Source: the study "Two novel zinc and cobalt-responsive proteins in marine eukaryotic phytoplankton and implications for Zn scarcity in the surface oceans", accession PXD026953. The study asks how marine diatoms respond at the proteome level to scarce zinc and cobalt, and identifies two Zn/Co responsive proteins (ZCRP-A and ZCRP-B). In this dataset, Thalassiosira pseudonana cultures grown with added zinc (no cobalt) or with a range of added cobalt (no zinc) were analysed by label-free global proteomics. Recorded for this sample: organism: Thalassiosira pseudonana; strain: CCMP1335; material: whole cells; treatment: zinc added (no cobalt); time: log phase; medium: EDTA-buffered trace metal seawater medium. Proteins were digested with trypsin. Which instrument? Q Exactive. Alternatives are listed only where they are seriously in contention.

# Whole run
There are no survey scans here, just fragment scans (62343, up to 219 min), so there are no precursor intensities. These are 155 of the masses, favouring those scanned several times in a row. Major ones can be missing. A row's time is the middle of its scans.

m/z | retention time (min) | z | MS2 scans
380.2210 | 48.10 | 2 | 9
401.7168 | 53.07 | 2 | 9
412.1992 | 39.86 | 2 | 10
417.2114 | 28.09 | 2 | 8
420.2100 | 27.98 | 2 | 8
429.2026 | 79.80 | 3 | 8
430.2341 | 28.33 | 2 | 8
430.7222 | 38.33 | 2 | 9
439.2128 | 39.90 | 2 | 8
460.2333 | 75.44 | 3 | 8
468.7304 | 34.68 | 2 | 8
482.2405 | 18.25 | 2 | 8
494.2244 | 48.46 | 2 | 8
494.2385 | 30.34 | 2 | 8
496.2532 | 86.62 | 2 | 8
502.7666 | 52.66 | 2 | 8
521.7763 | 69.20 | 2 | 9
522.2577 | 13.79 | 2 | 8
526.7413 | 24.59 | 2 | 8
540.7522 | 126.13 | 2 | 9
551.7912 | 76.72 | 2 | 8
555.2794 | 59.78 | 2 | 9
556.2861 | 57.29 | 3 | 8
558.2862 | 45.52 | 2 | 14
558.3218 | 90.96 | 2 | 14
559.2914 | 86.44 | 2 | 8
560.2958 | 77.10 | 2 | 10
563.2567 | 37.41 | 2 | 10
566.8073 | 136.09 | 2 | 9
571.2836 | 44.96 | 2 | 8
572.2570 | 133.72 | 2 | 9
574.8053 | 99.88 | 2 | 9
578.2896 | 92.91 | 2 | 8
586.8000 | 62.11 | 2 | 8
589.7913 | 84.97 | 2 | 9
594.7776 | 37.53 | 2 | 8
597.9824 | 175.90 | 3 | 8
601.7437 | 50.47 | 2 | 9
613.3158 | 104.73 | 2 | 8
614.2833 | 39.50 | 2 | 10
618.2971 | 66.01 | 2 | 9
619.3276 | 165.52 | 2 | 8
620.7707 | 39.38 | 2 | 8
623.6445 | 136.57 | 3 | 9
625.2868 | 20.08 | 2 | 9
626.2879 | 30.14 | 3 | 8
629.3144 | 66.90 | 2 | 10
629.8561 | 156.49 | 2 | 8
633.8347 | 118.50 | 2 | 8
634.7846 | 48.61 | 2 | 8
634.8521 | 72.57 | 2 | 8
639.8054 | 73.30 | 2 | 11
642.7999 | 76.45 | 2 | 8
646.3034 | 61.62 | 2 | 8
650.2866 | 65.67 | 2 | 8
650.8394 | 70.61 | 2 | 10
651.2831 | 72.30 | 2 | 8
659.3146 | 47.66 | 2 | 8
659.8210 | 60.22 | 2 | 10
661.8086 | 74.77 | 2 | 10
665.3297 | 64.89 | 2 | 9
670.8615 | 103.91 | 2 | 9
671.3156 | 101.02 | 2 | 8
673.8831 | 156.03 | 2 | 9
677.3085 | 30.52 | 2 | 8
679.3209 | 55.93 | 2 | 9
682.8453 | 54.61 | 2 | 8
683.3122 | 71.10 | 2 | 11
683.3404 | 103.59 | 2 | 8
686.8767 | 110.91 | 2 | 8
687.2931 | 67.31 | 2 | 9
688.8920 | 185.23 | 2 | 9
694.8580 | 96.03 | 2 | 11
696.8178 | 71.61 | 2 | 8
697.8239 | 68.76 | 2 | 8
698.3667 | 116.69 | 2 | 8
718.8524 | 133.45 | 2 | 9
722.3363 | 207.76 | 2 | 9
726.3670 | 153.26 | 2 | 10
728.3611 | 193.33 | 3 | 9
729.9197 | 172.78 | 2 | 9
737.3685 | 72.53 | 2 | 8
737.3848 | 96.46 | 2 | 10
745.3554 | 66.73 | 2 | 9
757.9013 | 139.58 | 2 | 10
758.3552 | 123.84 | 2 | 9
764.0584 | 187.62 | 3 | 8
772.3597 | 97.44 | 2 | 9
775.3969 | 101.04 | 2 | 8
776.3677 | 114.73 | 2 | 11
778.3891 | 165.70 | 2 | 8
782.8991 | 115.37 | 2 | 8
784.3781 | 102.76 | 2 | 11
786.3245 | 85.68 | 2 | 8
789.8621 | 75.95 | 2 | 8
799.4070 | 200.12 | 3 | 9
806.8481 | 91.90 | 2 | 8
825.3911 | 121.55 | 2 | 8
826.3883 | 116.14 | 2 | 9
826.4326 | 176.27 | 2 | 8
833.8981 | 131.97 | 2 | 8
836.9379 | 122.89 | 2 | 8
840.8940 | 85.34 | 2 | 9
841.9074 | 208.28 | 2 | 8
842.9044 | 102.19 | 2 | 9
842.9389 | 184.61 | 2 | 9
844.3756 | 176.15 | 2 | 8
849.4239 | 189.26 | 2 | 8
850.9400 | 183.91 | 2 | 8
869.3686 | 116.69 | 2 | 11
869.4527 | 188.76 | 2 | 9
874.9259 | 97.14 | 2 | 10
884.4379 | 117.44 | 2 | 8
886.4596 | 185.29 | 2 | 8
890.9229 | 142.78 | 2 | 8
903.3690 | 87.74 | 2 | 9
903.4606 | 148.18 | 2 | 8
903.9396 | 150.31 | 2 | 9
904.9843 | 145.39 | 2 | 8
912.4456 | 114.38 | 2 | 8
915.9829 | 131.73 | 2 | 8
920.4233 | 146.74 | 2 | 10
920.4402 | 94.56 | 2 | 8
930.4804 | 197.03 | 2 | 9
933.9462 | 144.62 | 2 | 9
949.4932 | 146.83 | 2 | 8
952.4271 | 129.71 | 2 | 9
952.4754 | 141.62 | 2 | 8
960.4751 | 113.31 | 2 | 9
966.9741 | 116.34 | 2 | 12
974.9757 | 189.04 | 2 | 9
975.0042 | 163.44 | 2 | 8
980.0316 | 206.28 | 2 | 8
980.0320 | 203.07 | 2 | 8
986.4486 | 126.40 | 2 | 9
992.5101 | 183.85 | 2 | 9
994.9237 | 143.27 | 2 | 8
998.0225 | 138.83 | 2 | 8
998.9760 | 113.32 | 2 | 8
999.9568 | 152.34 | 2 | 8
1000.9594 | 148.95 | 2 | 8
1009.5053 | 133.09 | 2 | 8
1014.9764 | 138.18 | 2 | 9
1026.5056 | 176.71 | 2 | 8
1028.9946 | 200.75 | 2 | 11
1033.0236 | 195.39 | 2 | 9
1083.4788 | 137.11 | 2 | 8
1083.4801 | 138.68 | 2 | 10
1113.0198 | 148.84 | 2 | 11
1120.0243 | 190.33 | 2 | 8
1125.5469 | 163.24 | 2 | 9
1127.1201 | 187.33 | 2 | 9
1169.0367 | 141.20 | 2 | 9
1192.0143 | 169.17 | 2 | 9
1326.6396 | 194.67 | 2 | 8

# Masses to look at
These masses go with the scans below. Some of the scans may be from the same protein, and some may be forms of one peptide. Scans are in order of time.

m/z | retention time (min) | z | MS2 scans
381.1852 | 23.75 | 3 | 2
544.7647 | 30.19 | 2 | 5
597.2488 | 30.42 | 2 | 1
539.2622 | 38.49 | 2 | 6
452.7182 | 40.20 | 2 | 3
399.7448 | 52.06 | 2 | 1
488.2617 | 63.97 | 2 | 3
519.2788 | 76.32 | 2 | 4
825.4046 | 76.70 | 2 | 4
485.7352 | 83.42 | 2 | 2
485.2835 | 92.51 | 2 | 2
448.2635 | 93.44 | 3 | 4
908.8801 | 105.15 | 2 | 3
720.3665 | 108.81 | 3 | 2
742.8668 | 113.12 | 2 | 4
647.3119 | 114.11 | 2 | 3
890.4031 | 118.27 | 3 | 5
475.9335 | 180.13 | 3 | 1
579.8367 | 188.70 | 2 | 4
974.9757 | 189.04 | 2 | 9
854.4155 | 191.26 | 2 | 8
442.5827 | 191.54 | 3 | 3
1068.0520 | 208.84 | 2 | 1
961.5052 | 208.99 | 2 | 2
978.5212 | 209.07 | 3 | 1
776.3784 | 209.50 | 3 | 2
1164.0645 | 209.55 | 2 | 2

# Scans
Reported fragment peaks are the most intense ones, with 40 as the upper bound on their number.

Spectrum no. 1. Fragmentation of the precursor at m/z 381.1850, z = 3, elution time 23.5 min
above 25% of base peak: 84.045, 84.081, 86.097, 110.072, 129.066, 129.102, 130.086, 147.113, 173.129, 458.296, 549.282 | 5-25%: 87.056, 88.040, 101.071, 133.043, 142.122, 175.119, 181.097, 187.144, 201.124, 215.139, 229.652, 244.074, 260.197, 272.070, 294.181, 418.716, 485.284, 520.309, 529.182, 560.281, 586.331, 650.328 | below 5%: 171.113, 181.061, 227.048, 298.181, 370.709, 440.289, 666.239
Peptide call: QC[Carbamidomethyl]NSGHPTLK
Match probability: 90%
Source protein: Solute-binding protein family 5 domain-containing protein (THAPSDRAFT_bd938, B8LEL7, Thalassiosira pseudonana)
Interpreted peaks: 147.11 y1; 260.20 y2; 458.30 y4; 229.65 y4^2+; 298.18 y5^2+; 129.10 y1-18; 130.09 y1-17; 440.29 y4-18; 418.72 y8-17^2+; 272.07 b2-17; 529.18 b5-18; 666.24 b6-18; 101.07 a1; 187.14 TL-28 internal; 215.14 TL internal; 84.05 Q-17 immonium; 84.08 K-17 immonium; 86.10 L/I immonium; 87.06 N immonium; 110.07 H immonium; 133.04 C(cam) immonium

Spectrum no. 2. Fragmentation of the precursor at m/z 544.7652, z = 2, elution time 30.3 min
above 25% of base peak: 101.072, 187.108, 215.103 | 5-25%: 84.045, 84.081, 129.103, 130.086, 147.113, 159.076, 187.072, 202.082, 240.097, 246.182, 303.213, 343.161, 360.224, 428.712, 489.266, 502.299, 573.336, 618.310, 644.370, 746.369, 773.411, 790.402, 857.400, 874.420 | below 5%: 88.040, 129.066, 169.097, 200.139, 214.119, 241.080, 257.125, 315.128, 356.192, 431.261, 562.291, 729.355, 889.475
Peptide call: DVQQEENVK
Match probability: 99%
Source protein: Solute-binding protein family 5 domain-containing protein (THAPSDRAFT_bd938, B8LEL7, Thalassiosira pseudonana)
Interpreted peaks: 147.11 y1; 246.18 y2; 360.22 y3; 489.27 y4; 618.31 y5; 746.37 y6; 874.42 y7; 215.10 b2; 343.16 b3; 129.10 y1-18; 130.09 y1-17; 857.40 y7-17; 428.71 y7-18^2+; 88.04 a1; 187.11 a2; 214.12 NV internal; 257.13 QQ internal; 356.19 VQQ internal; 84.05 E-18 immonium; 84.08 K-17 immonium; 101.07 Q immonium
Likely also present: ADQEAAAAAAAK [z=2] - 187.07 b2; 315.13 b3; 431.26 y5; 502.30 y6; 573.34 y7; 644.37 y8; 773.41 y9

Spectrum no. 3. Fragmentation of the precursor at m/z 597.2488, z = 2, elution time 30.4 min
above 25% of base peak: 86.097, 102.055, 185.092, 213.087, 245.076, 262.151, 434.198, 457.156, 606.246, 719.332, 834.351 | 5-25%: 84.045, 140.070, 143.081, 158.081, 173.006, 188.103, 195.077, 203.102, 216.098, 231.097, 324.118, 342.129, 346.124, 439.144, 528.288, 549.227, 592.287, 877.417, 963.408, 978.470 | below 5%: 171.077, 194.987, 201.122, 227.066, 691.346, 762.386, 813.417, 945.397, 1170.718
Peptide call: ETEDLGDGDSR
Match probability: 99%
Source protein: Solute-binding protein family 5 domain-containing protein (THAPSDRAFT_bd938, B8LEL7, Thalassiosira pseudonana)
Interpreted peaks: 262.15 y2; 434.20 y4; 549.23 y5; 606.25 y6; 719.33 y7; 834.35 y8; 963.41 y9; 231.10 b2; 945.40 y9-18; 213.09 b2-18; 342.13 b3-18; 457.16 b4-18; 102.06 a1; 203.10 a2; 227.07 ED-18 internal; 245.08 ED internal; 346.12 TED internal; 84.05 E-18 immonium; 86.10 L/I immonium

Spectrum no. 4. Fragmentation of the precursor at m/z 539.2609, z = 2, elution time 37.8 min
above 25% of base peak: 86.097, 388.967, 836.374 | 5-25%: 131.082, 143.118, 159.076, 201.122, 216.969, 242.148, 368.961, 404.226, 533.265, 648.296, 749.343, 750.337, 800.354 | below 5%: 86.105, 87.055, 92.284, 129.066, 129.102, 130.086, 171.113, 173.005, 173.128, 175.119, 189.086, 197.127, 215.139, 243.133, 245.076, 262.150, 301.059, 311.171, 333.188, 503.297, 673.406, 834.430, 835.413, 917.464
Peptide call: AGLSTDEAASR
Match probability: 99%
Source protein: P-type sodium-transporting ATPase4 (THAPSDRAFT_34487, B8C1L0, Thalassiosira pseudonana)
Interpreted peaks: 175.12 y1; 262.15 y2; 333.19 y3; 404.23 y4; 533.27 y5; 648.30 y6; 749.34 y7; 836.37 y8; 129.07 b2; 242.15 b3; 311.17 b4-18; 131.08 AS-28 internal; 143.12 GL-28 internal; 159.08 AS internal; 171.11 GL internal; 173.13 LS-28 internal; 189.09 ST internal; 201.12 LS internal; 245.08 DE internal; 86.10 L/I immonium

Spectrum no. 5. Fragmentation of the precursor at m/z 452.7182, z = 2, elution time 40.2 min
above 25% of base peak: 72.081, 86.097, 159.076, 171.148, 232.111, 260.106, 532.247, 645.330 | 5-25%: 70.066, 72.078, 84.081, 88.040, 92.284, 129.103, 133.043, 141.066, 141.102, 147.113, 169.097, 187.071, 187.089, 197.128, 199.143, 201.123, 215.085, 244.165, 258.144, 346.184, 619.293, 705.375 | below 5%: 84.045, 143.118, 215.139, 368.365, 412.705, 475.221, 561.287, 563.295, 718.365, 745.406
Peptide call: C[Carbamidomethyl]VLGEGGGR
Match probability: 98%
Source protein: P-type sodium-transporting ATPase4 (THAPSDRAFT_34487, B8C1L0, Thalassiosira pseudonana)
Interpreted peaks: 346.18 y4; 475.22 y5; 532.25 y6; 645.33 y7; 260.11 b2; 133.04 a1; 232.11 a2; 159.08 GE-28 internal; 187.07 GE internal; 72.08 V immonium; 84.05 E-18 immonium; 86.10 L/I immonium

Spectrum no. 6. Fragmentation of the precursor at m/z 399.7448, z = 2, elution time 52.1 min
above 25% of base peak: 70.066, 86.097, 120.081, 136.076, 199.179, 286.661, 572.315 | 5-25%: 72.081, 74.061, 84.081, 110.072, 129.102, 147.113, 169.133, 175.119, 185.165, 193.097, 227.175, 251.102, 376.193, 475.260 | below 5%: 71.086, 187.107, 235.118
Peptide call: LLPVNSR
Match probability: 95%
Source protein: Proteasome subunit beta (PSB_3, B8LBU0, Thalassiosira pseudonana)
Interpreted peaks: 175.12 y1; 376.19 y3; 475.26 y4; 572.32 y5; 286.66 y5^2+; 227.18 b2; 199.18 a2; 70.07 P immonium; 72.08 V immonium; 86.10 L/I immonium

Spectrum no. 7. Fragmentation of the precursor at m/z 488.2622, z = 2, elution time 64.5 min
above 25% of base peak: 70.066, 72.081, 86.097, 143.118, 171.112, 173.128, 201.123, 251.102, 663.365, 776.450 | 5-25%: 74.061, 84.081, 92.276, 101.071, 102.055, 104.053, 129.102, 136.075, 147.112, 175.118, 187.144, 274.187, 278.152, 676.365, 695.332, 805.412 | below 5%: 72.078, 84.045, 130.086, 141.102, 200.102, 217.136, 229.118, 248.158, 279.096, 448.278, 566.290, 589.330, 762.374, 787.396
Peptide call: AVESTPLMK
Match probability: 99%
Source protein: 60S ribosomal protein L6 (RL6, B8CBR7, Thalassiosira pseudonana)
Interpreted peaks: 147.11 y1; 278.15 y2; 589.33 y5; 676.37 y6; 805.41 y7; 171.11 b2; 129.10 y1-18; 130.09 y1-17; 787.40 y7-18; 143.12 a2; 201.12 VE-28 internal; 229.12 VE internal; 70.07 P immonium; 72.08 V immonium; 74.06 T immonium; 84.05 E-18 immonium; 84.08 K-17 immonium; 86.10 L/I immonium; 102.06 E immonium; 104.05 M immonium

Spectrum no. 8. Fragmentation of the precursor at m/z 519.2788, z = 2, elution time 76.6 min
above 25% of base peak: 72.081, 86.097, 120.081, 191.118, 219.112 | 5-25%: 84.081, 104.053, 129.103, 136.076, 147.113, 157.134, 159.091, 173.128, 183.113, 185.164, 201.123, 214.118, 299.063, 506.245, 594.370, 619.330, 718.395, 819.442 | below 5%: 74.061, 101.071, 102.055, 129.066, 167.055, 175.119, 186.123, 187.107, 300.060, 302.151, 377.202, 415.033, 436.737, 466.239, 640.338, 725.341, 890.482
Peptide call: FATVIETEK
Match probability: 99%
Source protein: CobW C-terminal domain-containing protein (THAPSDRAFT_39666, B8BVJ4, Thalassiosira pseudonana)
Interpreted peaks: 147.11 y1; 377.20 y3; 506.25 y4; 619.33 y5; 718.40 y6; 819.44 y7; 890.48 y8; 219.11 b2; 129.10 y1-18; 436.74 y8-18^2+; 302.15 b3-18; 191.12 a2; 173.13 TV-28 internal; 183.11 TV-18 internal; 201.12 TV internal; 72.08 V immonium; 74.06 T immonium; 84.08 K-17 immonium; 86.10 L/I immonium; 102.06 E immonium; 120.08 F immonium

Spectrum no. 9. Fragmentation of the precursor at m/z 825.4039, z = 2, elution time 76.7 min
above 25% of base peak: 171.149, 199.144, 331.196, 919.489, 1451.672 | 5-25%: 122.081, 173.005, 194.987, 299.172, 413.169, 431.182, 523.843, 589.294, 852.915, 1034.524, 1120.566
Peptide call: VVDDTSNPTYNLPSK
Match probability: 90%
Source protein: FAD-binding PCMH-type domain-containing protein (THAPSDRAFT_bd1810, B8LE89, Thalassiosira pseudonana)
Interpreted peaks: 331.20 y3; 919.49 y8; 1120.57 y10; 1451.67 y13; 199.14 b2; 171.15 a2; 589.29 PTYNL internal

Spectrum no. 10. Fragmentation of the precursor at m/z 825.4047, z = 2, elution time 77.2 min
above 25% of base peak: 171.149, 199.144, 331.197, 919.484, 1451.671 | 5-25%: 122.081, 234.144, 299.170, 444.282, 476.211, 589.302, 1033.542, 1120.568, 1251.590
Same precursor as scan 9. The peaks in common include scan 9's b2, y3, y8, y10 and y13.
Peptide call: VVDDTSNPTYNLPSK
Match probability: 99%
Source protein: FAD-binding PCMH-type domain-containing protein (THAPSDRAFT_bd1810, B8LE89, Thalassiosira pseudonana)
Interpreted peaks: 234.14 y2; 331.20 y3; 444.28 y4; 919.48 y8; 1033.54 y9; 1120.57 y10; 1451.67 y13; 199.14 b2; 171.15 a2; 476.21 NPTY internal; 589.30 PTYNL internal

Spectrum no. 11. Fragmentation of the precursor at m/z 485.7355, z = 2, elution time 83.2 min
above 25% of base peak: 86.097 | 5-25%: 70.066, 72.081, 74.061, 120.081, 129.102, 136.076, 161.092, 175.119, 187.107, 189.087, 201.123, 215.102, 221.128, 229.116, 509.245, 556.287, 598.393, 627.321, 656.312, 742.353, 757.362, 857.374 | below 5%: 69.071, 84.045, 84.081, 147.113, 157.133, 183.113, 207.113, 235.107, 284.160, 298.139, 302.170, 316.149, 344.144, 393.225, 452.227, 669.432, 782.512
Peptide call: IDDAYFAR
Match probability: 99%
Source protein: 60S ribosomal protein L6 (RL6, B8CBR7, Thalassiosira pseudonana)
Interpreted peaks: 175.12 y1; 393.23 y3; 556.29 y4; 627.32 y5; 742.35 y6; 857.37 y7; 229.12 b2; 344.14 b3; 201.12 a2; 316.15 a3; 207.11 AY-28 internal; 235.11 AY internal; 86.10 L/I immonium; 120.08 F immonium; 136.08 Y immonium
Likely also present: TSLAPIIQK [z=2] - 147.11 y1; 189.09 b2; 302.17 b3; 598.39 y5; 669.43 y6; 782.51 y7

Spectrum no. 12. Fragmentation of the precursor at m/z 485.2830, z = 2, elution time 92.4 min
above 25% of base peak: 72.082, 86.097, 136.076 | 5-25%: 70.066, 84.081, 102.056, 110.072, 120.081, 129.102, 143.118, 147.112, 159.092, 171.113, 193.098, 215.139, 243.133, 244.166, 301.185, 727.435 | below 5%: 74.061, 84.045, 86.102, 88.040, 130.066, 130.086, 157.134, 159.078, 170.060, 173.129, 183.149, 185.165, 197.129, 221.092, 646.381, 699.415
Peptide call: EIEAILGPK
Match probability: 55%
Source protein: Aspartoacylase (THAPSDRAFT_264717, B8CEW3, Thalassiosira pseudonana), if the peptide is right
Interpreted peaks: 147.11 y1; 244.17 y2; 301.19 y3; 727.44 y7; 243.13 b2; 129.10 y1-18; 130.09 y1-17; 102.06 a1; 215.14 a2; 143.12 LG-28 internal; 171.11 LG internal; 70.07 P immonium; 84.05 E-18 immonium; 84.08 K-17 immonium; 86.10 L/I immonium

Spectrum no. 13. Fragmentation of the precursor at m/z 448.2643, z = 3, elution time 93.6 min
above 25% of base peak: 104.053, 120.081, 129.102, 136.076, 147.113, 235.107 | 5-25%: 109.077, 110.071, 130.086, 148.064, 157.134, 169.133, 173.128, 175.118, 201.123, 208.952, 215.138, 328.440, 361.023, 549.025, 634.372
Peptide call: unidentified

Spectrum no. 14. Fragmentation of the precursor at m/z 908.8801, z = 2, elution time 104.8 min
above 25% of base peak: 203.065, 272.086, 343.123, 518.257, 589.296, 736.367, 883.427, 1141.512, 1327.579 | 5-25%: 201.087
Peptide call: SDSAEGEEEFFANDAAK
Match probability: 90%
Source protein: 60S ribosomal protein L6 (RL6, B8CBR7, Thalassiosira pseudonana)
Interpreted peaks: 518.26 y5; 589.30 y6; 736.37 y7; 883.43 y8; 1141.51 y10; 1327.58 y12; 203.07 b2; 272.09 b3-18; 343.12 b4-18; 201.09 AE internal

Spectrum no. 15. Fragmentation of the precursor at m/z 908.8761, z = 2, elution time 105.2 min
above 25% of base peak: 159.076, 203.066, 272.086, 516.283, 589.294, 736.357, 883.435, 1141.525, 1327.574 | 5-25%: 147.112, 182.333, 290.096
Same precursor as scan 14 and at about the same time. Recurring here: scan 14's b2, y6, y7, y8, y10 and y12.
Peptide call: SDSAEGEEEFFANDAAK
Match probability: 99%
Source protein: 60S ribosomal protein L6 (RL6, B8CBR7, Thalassiosira pseudonana)
Interpreted peaks: 147.11 y1; 589.29 y6; 736.36 y7; 883.44 y8; 1141.53 y10; 1327.57 y12; 203.07 b2; 290.10 b3; 272.09 b3-18; 159.08 SA internal

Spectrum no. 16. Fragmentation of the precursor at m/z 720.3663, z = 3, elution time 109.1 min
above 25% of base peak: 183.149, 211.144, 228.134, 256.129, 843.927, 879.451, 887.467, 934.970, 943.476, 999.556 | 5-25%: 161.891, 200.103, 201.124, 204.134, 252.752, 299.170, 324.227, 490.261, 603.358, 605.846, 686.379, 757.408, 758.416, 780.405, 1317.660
Peptide call: SSVQAGAQLGQEFVNGRPEGK
Match probability: 90%
Source protein: P-type sodium-transporting ATPase4 (THAPSDRAFT_34487, B8C1L0, Thalassiosira pseudonana)
Interpreted peaks: 204.13 y2; 757.41 y7; 1317.66 y12; 843.93 y16^2+; 879.45 y17^2+; 943.48 y18^2+; 934.97 y18-17^2+; 256.13 b3-18; 200.10 QA internal; 228.13 VQ internal; 299.17 VQA internal

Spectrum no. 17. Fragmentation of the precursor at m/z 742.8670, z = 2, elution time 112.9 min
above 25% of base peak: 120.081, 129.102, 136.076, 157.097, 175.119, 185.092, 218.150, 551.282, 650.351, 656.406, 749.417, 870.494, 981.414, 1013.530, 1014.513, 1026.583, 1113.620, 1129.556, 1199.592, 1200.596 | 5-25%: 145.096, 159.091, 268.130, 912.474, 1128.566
Peptide call: SPTADTYVVFGEAK
Match probability: 99%
Source protein: NAC-A/B domain-containing protein (THAPSDRAFT_39622, B8BV79, Thalassiosira pseudonana)
Interpreted peaks: 218.15 y2; 551.28 y5; 650.35 y6; 749.42 y7; 912.47 y8; 1013.53 y9; 1128.57 y10; 1199.59 y11; 185.09 b2; 129.10 y1-18; 268.13 b3-18; 157.10 a2; 120.08 F immonium; 136.08 Y immonium; 1200.60 y11 M+1

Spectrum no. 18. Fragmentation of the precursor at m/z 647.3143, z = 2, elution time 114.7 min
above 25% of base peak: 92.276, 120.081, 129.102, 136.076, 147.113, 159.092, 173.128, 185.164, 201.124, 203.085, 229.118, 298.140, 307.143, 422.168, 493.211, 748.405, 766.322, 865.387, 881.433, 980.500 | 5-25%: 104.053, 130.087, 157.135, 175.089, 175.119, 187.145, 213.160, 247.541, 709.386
Peptide call: IDSIVC[Carbamidomethyl]LADC[Carbamidomethyl]K
Match probability: 99%
Source protein: CobW C-terminal domain-containing protein (THAPSDRAFT_39666, B8BVJ4, Thalassiosira pseudonana)
Interpreted peaks: 147.11 y1; 307.14 y2; 422.17 y3; 493.21 y4; 766.32 y6; 865.39 y7; 229.12 b2; 129.10 y1-18; 130.09 y1-17; 298.14 b3-18; 201.12 a2; 185.16 IV-28 internal; 213.16 IV internal

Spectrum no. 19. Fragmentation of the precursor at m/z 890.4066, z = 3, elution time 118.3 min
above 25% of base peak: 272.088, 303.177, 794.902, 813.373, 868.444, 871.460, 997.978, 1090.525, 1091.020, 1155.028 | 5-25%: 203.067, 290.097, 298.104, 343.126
Peptide call: SDSAEGEEEFFANDAAKPAVVSDQR
Match probability: 90%
Source protein: 60S ribosomal protein L6 (RL6, B8CBR7, Thalassiosira pseudonana)
Interpreted peaks: 303.18 y2; 871.46 y8; 794.90 y15^2+; 868.44 y16^2+; 1090.53 y20^2+; 1155.03 y21^2+; 203.07 b2; 290.10 b3; 272.09 b3-18; 343.13 b4-18

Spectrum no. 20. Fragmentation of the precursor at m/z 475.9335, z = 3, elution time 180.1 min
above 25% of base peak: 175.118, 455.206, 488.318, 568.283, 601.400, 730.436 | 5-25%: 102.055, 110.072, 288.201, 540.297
Peptide call: HGPYLQELSLIR
Match probability: 99%
Source protein: Solute-binding protein family 5 domain-containing protein (THAPSDRAFT_bd938, B8LEL7, Thalassiosira pseudonana)
Interpreted peaks: 175.12 y1; 288.20 y2; 488.32 y4; 601.40 y5; 730.44 y6; 455.21 b4; 568.28 b5; 102.06 E immonium; 110.07 H immonium

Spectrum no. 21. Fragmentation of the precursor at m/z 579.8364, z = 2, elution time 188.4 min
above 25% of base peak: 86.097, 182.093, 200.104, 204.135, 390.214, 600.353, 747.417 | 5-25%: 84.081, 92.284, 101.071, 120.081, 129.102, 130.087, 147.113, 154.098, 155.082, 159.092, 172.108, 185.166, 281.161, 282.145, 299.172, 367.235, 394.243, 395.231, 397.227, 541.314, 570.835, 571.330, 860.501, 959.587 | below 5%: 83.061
Peptide call: QAVLFPLWGK
Match probability: 99%
Source protein: Solute-binding protein family 5 domain-containing protein (THAPSDRAFT_bd938, B8LEL7, Thalassiosira pseudonana)
Interpreted peaks: 147.11 y1; 204.14 y2; 390.21 y3; 600.35 y5; 747.42 y6; 860.50 y7; 959.59 y8; 200.10 b2; 299.17 b3; 129.10 y1-18; 130.09 y1-17; 182.09 b2-18; 281.16 b3-18; 282.15 b3-17; 394.24 b4-18; 395.23 b4-17; 541.31 b5-18; 101.07 a1; 172.11 a2; 570.84 precursor-18^2+; 571.33 precursor-17^2+; 397.23 PLW internal; 84.08 K-17 immonium; 86.10 L/I immonium; 120.08 F immonium; 159.09 W immonium

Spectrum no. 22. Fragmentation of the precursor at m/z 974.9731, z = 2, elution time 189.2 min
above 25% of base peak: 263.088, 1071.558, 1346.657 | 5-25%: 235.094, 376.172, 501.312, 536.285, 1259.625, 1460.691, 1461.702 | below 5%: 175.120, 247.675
Peptide call: MMILNSGMPPFNDINVR
Match probability: 99%
Source protein: Solute-binding protein family 5 domain-containing protein (THAPSDRAFT_bd938, B8LEL7, Thalassiosira pseudonana)
Interpreted peaks: 175.12 y1; 501.31 y4; 1071.56 y9; 536.29 y9^2+; 1259.63 y11; 1346.66 y12; 1460.69 y13; 263.09 b2; 376.17 b3; 235.09 a2; 1461.70 y13 M+1

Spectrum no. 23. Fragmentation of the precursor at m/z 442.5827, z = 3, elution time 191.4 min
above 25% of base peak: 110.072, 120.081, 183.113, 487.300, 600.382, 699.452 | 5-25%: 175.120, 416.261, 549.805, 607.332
Peptide call: LNFDHVLAGALR
Match probability: 99%
Source protein: Solute-binding protein family 5 domain-containing protein (THAPSDRAFT_bd938, B8LEL7, Thalassiosira pseudonana)
Interpreted peaks: 175.12 y1; 416.26 y4; 487.30 y5; 600.38 y6; 699.45 y7; 549.81 y10^2+; 110.07 H immonium; 120.08 F immonium

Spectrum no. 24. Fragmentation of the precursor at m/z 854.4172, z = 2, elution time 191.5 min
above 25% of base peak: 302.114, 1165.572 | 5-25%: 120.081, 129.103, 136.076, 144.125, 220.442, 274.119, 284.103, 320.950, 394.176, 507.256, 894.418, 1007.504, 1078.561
Peptide call: DWIQSALAC[Carbamidomethyl]GVLC[Carbamidomethyl]SK
Match probability: 90%
Source protein: P-type sodium-transporting ATPase4 (THAPSDRAFT_34487, B8C1L0, Thalassiosira pseudonana)
Interpreted peaks: 394.18 y3; 507.26 y4; 894.42 y8; 1007.50 y9; 1165.57 y11; 302.11 b2; 129.10 y1-18; 284.10 b2-18; 274.12 a2

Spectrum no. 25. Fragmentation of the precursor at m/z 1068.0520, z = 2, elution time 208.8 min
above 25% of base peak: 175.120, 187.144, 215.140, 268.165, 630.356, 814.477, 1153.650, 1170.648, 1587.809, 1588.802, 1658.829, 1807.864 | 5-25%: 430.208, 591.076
Peptide call: TLIGGSGEYSDLQAINDLLR
Match probability: 90%
Source protein: Proteasome subunit beta (PSB_3, B8LBU0, Thalassiosira pseudonana)
Interpreted peaks: 175.12 y1; 630.36 y5; 814.48 y7; 1170.65 y10; 1807.86 y17; 215.14 b2; 1588.80 y14-18; 187.14 a2

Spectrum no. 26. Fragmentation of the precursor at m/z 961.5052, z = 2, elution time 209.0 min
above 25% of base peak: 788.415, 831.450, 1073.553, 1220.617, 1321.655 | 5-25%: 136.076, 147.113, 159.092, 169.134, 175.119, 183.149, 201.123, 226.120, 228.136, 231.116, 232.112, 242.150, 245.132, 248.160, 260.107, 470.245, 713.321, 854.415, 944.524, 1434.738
Peptide call: VGLSMLTFLGDPNSELTK
Match probability: 90%
Source protein: Redoxin domain-containing protein (THAPSDRAFT_270271, B8CEJ4, Thalassiosira pseudonana)
Interpreted peaks: 147.11 y1; 248.16 y2; 788.42 y7; 1073.55 y10; 1220.62 y11; 1321.66 y12; 1434.74 y13; 470.25 b5-18; 831.45 b8-18; 944.52 b9-18; 201.12 LS internal; 245.13 ML internal

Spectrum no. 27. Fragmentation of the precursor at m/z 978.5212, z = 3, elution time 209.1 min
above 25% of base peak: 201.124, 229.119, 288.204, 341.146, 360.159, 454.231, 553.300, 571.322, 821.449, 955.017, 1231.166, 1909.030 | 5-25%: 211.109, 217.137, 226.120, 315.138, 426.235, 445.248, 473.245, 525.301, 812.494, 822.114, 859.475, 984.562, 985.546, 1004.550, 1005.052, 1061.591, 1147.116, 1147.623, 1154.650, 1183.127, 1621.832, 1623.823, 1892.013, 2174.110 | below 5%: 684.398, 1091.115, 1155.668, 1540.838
Peptide call: EVMIPAGDIVPGDVC[Carbamidomethyl]LLGLGDKIPADLR
Match probability: 90%
Source protein: P-type sodium-transporting ATPase4 (THAPSDRAFT_34487, B8C1L0, Thalassiosira pseudonana)
Interpreted peaks: 288.20 y2; 571.32 y5; 684.40 y6; 812.49 y7; 984.56 y9; 1154.65 y11; 1540.84 y14; 1909.03 y18; 955.02 y18^2+; 1004.55 y19^2+; 1147.12 y22^2+; 1231.17 y24^2+; 229.12 b2; 360.16 b3; 473.25 b4; 1892.01 y18-17; 211.11 b2-18; 201.12 a2; 445.25 a4; 226.12 PAG internal; 341.15 PAGD internal; 454.23 PAGDI internal; 553.30 PAGDIV internal; 1005.05 y19^2+ M+1; 1147.62 y22^2+ M+1

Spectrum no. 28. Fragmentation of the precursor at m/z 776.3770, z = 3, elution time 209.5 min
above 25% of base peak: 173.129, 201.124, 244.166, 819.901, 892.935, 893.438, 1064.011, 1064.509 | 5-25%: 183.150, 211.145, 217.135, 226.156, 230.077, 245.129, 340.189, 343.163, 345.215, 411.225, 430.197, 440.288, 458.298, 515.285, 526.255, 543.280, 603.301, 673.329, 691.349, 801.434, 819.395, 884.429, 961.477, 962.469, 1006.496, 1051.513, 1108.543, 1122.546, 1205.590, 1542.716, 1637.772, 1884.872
Peptide call: TVDNIFPLEAPFC[Carbamidomethyl]DIDLTPK and a sodium ion in place of a proton (+21.982 Da), position not fixed by the fragments
Match probability: 90%
Source protein: Solute-binding protein family 5 domain-containing protein (THAPSDRAFT_bd938, B8LEL7, Thalassiosira pseudonana)
Interpreted peaks: 244.17 y2; 345.22 y3; 458.30 y4; 801.43 y7; 961.48 y8; 1108.54 y9; 1205.59 y10; 603.30 y10^2+; 1637.77 y14; 819.40 y14^2+; 892.94 y15^2+; 1006.50 y17^2+; 1064.01 y18^2+; 201.12 b2; 430.20 b4; 543.28 b5; 1051.51 b9; 1122.55 b10; 226.16 y2-18; 440.29 y4-18; 884.43 y15-17^2+; 526.26 b5-17; 673.33 b6-17; 173.13 a2; 515.29 a5; 183.15 PL-28 internal; 211.15 PL internal; 217.14 FP-28 internal; 230.08 DN internal; 245.13 FP internal; 343.16 DNI internal; 819.90 y14^2+ M+1; 893.44 y15^2+ M+1; 1064.51 y18^2+ M+1

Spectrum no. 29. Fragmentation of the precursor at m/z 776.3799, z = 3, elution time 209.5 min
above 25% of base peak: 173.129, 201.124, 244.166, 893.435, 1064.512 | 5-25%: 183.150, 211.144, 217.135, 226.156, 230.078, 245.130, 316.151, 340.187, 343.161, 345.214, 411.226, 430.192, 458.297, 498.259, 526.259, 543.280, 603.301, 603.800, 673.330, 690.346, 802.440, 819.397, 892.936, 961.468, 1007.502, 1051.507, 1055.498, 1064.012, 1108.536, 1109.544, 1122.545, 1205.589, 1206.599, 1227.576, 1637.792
The same precursor as scan 28 and at about the same time. The peaks in common include that scan's y8, y9, y10, y10^2+, y14, y14^2+, y15^2+ and y18^2+.
Peptide call: TVDNIFPLEAPFC[Carbamidomethyl]DIDLTPK, carrying a sodium ion in place of a proton (+21.982 Da) at an undetermined site
Match probability: 90%
Source protein: Solute-binding protein family 5 domain-containing protein (THAPSDRAFT_bd938, B8LEL7, Thalassiosira pseudonana)
Interpreted peaks: 244.17 y2; 345.21 y3; 458.30 y4; 961.47 y8; 1108.54 y9; 1205.59 y10; 603.30 y10^2+; 1637.79 y14; 819.40 y14^2+; 892.94 y15^2+; 1064.01 y18^2+; 201.12 b2; 316.15 b3; 430.19 b4; 543.28 b5; 690.35 b6; 1051.51 b9; 1122.55 b10; 226.16 y2-18; 1055.50 y18-17^2+; 173.13 a2; 183.15 PL-28 internal; 211.14 PL internal; 217.14 FP-28 internal; 230.08 DN internal; 245.13 FP internal; 343.16 DNI internal; 603.80 y10^2+ M+1; 893.44 y15^2+ M+1; 1064.51 y18^2+ M+1; 1109.54 y9 M+1; 1206.60 y10 M+1

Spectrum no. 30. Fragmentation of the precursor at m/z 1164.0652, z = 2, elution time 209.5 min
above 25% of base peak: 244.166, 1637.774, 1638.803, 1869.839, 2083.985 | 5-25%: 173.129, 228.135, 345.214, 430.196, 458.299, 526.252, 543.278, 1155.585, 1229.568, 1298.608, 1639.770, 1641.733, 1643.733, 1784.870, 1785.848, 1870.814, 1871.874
Peptide call: TVDNIFPLEAPFC[Carbamidomethyl]DIDLTPK with a sodium ion in place of a proton (+21.982 Da) (unlocalised)
Match probability: 40%
Source protein: Solute-binding protein family 5 domain-containing protein (THAPSDRAFT_bd938, B8LEL7, Thalassiosira pseudonana), if the peptide is right
Interpreted peaks: 244.17 y2; 345.21 y3; 458.30 y4; 1298.61 y11; 1637.77 y14; 1784.87 y15; 430.20 b4; 543.28 b5; 1641.73 b14; 1869.84 b16; 2083.99 b18; 526.25 b5-17; 173.13 a2; 228.14 NI internal

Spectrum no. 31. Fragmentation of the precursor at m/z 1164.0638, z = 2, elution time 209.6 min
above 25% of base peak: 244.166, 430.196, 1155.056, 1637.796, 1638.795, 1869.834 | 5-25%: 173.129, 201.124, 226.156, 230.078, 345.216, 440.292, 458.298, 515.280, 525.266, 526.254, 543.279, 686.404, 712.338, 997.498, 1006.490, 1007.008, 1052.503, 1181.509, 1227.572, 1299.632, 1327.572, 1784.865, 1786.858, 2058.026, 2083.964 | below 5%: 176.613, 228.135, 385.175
The same neutral mass as scan 28, at another charge and at about the same time. A modification may sit on another residue here, which would move the fragments between the two sites. Shared peaks include scan 28's b2, b4, b5, y2, y3, y4, y14 and y17^2+.
Peptide call: TVDNIFPLEAPFC[Carbamidomethyl]DIDLTPK + a sodium ion in place of a proton (+21.982 Da) (site open)
Match probability: 90%
Source protein: Solute-binding protein family 5 domain-containing protein (THAPSDRAFT_bd938, B8LEL7, Thalassiosira pseudonana)
Interpreted peaks: 244.17 y2; 345.22 y3; 458.30 y4; 686.40 y6; 1227.57 y10; 1637.80 y14; 1784.87 y15; 1006.49 y17^2+; 201.12 b2; 430.20 b4; 543.28 b5; 1869.83 b16; 2083.96 b18; 226.16 y2-18; 440.29 y4-18; 997.50 y17-18^2+; 525.27 b5-18; 526.25 b5-17; 173.13 a2; 515.28 a5; 1155.06 precursor-18^2+; 228.14 NI internal; 230.08 DN internal; 1638.80 y14 M+1

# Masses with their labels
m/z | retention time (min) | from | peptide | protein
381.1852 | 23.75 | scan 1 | QC[Carbamidomethyl]NSGHPTLK | Solute-binding protein family 5 domain-containing protein (B8LEL7)
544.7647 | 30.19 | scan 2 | DVQQEENVK | Solute-binding protein family 5 domain-containing protein (B8LEL7)
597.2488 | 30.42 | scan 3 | ETEDLGDGDSR | Solute-binding protein family 5 domain-containing protein (B8LEL7)
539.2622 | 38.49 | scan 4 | AGLSTDEAASR | P-type sodium-transporting ATPase4 (B8C1L0)
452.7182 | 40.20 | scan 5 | C[Carbamidomethyl]VLGEGGGR | P-type sodium-transporting ATPase4 (B8C1L0)
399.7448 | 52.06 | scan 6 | LLPVNSR | Proteasome subunit beta (B8LBU0)
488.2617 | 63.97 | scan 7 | AVESTPLMK | RL6
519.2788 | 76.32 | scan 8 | FATVIETEK | CobW C-terminal domain-containing protein (B8BVJ4)
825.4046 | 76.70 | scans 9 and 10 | VVDDTSNPTYNLPSK | FAD-binding PCMH-type domain-containing protein (B8LE89)
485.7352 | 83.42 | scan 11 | IDDAYFAR | RL6
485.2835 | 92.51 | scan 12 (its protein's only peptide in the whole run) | EIEAILGPK (uncertain) | Aspartoacylase (B8CEW3), if the peptide is right (rests on one peptide)
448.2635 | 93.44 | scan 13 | unlabelled | -
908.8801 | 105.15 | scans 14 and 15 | SDSAEGEEEFFANDAAK | RL6
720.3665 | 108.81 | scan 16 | SSVQAGAQLGQEFVNGRPEGK | P-type sodium-transporting ATPase4 (B8C1L0)
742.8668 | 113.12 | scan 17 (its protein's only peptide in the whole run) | SPTADTYVVFGEAK | NAC-A/B domain-containing protein (B8BV79) (rests on one peptide)
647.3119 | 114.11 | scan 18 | IDSIVC[Carbamidomethyl]LADC[Carbamidomethyl]K | CobW C-terminal domain-containing protein (B8BVJ4)
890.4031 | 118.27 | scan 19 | SDSAEGEEEFFANDAAKPAVVSDQR | RL6
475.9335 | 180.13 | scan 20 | HGPYLQELSLIR | Solute-binding protein family 5 domain-containing protein (B8LEL7)
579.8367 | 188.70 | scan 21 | QAVLFPLWGK | Solute-binding protein family 5 domain-containing protein (B8LEL7)
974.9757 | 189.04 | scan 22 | MMILNSGMPPFNDINVR | Solute-binding protein family 5 domain-containing protein (B8LEL7)
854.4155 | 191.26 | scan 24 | DWIQSALAC[Carbamidomethyl]GVLC[Carbamidomethyl]SK | P-type sodium-transporting ATPase4 (B8C1L0)
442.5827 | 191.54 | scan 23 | LNFDHVLAGALR | Solute-binding protein family 5 domain-containing protein (B8LEL7)
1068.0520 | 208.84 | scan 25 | TLIGGSGEYSDLQAINDLLR | Proteasome subunit beta (B8LBU0)
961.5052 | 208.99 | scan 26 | VGLSMLTFLGDPNSELTK | Redoxin domain-containing protein (B8CEJ4)
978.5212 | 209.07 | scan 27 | EVMIPAGDIVPGDVC[Carbamidomethyl]LLGLGDKIPADLR | P-type sodium-transporting ATPase4 (B8C1L0)
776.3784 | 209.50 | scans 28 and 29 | TVDNIFPLEAPFC[Carbamidomethyl]DIDLTPK, carrying a sodium ion in place of a proton (+21.982 Da) at an undetermined site | Solute-binding protein family 5 domain-containing protein (B8LEL7)
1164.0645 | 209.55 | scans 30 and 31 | TVDNIFPLEAPFC[Carbamidomethyl]DIDLTPK and a sodium ion in place of a proton (+21.982 Da), position not fixed by the fragments | Solute-binding protein family 5 domain-containing protein (B8LEL7)

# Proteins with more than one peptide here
- Scans 1, 2, 3, 20, 21, 22, 23, 28, 29 and 31: 8 peptides of Solute-binding protein family 5 domain-containing protein (THAPSDRAFT_bd938, B8LEL7, Thalassiosira pseudonana). These scans cover residues 30-39, 138-146, 162-171, 296-307, 338-349, 409-419, 500-516 and 539-558 of its 624 residues. Scan 30 may belong here too.
- Scans 4, 5, 16, 24 and 27: 5 peptides of P-type sodium-transporting ATPase4 (THAPSDRAFT_34487, B8C1L0, Thalassiosira pseudonana). These scans cover residues 28-38, 142-169, 399-422 and 543-563 of its 941 residues.
- Scans 6 and 25: 2 peptides of Proteasome subunit beta (PSB_3, B8LBU0, Thalassiosira pseudonana). These scans cover residues 69-95 of its 266 residues.
- Scans 7, 11, 14, 15 and 19: 4 peptides of 60S ribosomal protein L6 (RL6, B8CBR7, Thalassiosira pseudonana). These scans cover residues 102-109, 112-136 and 150-158 of its 178 residues.
- Scans 8 and 18: 2 peptides of CobW C-terminal domain-containing protein (THAPSDRAFT_39666, B8BVJ4, Thalassiosira pseudonana). These scans cover residues 127-137 and 191-199 of its 343 residues.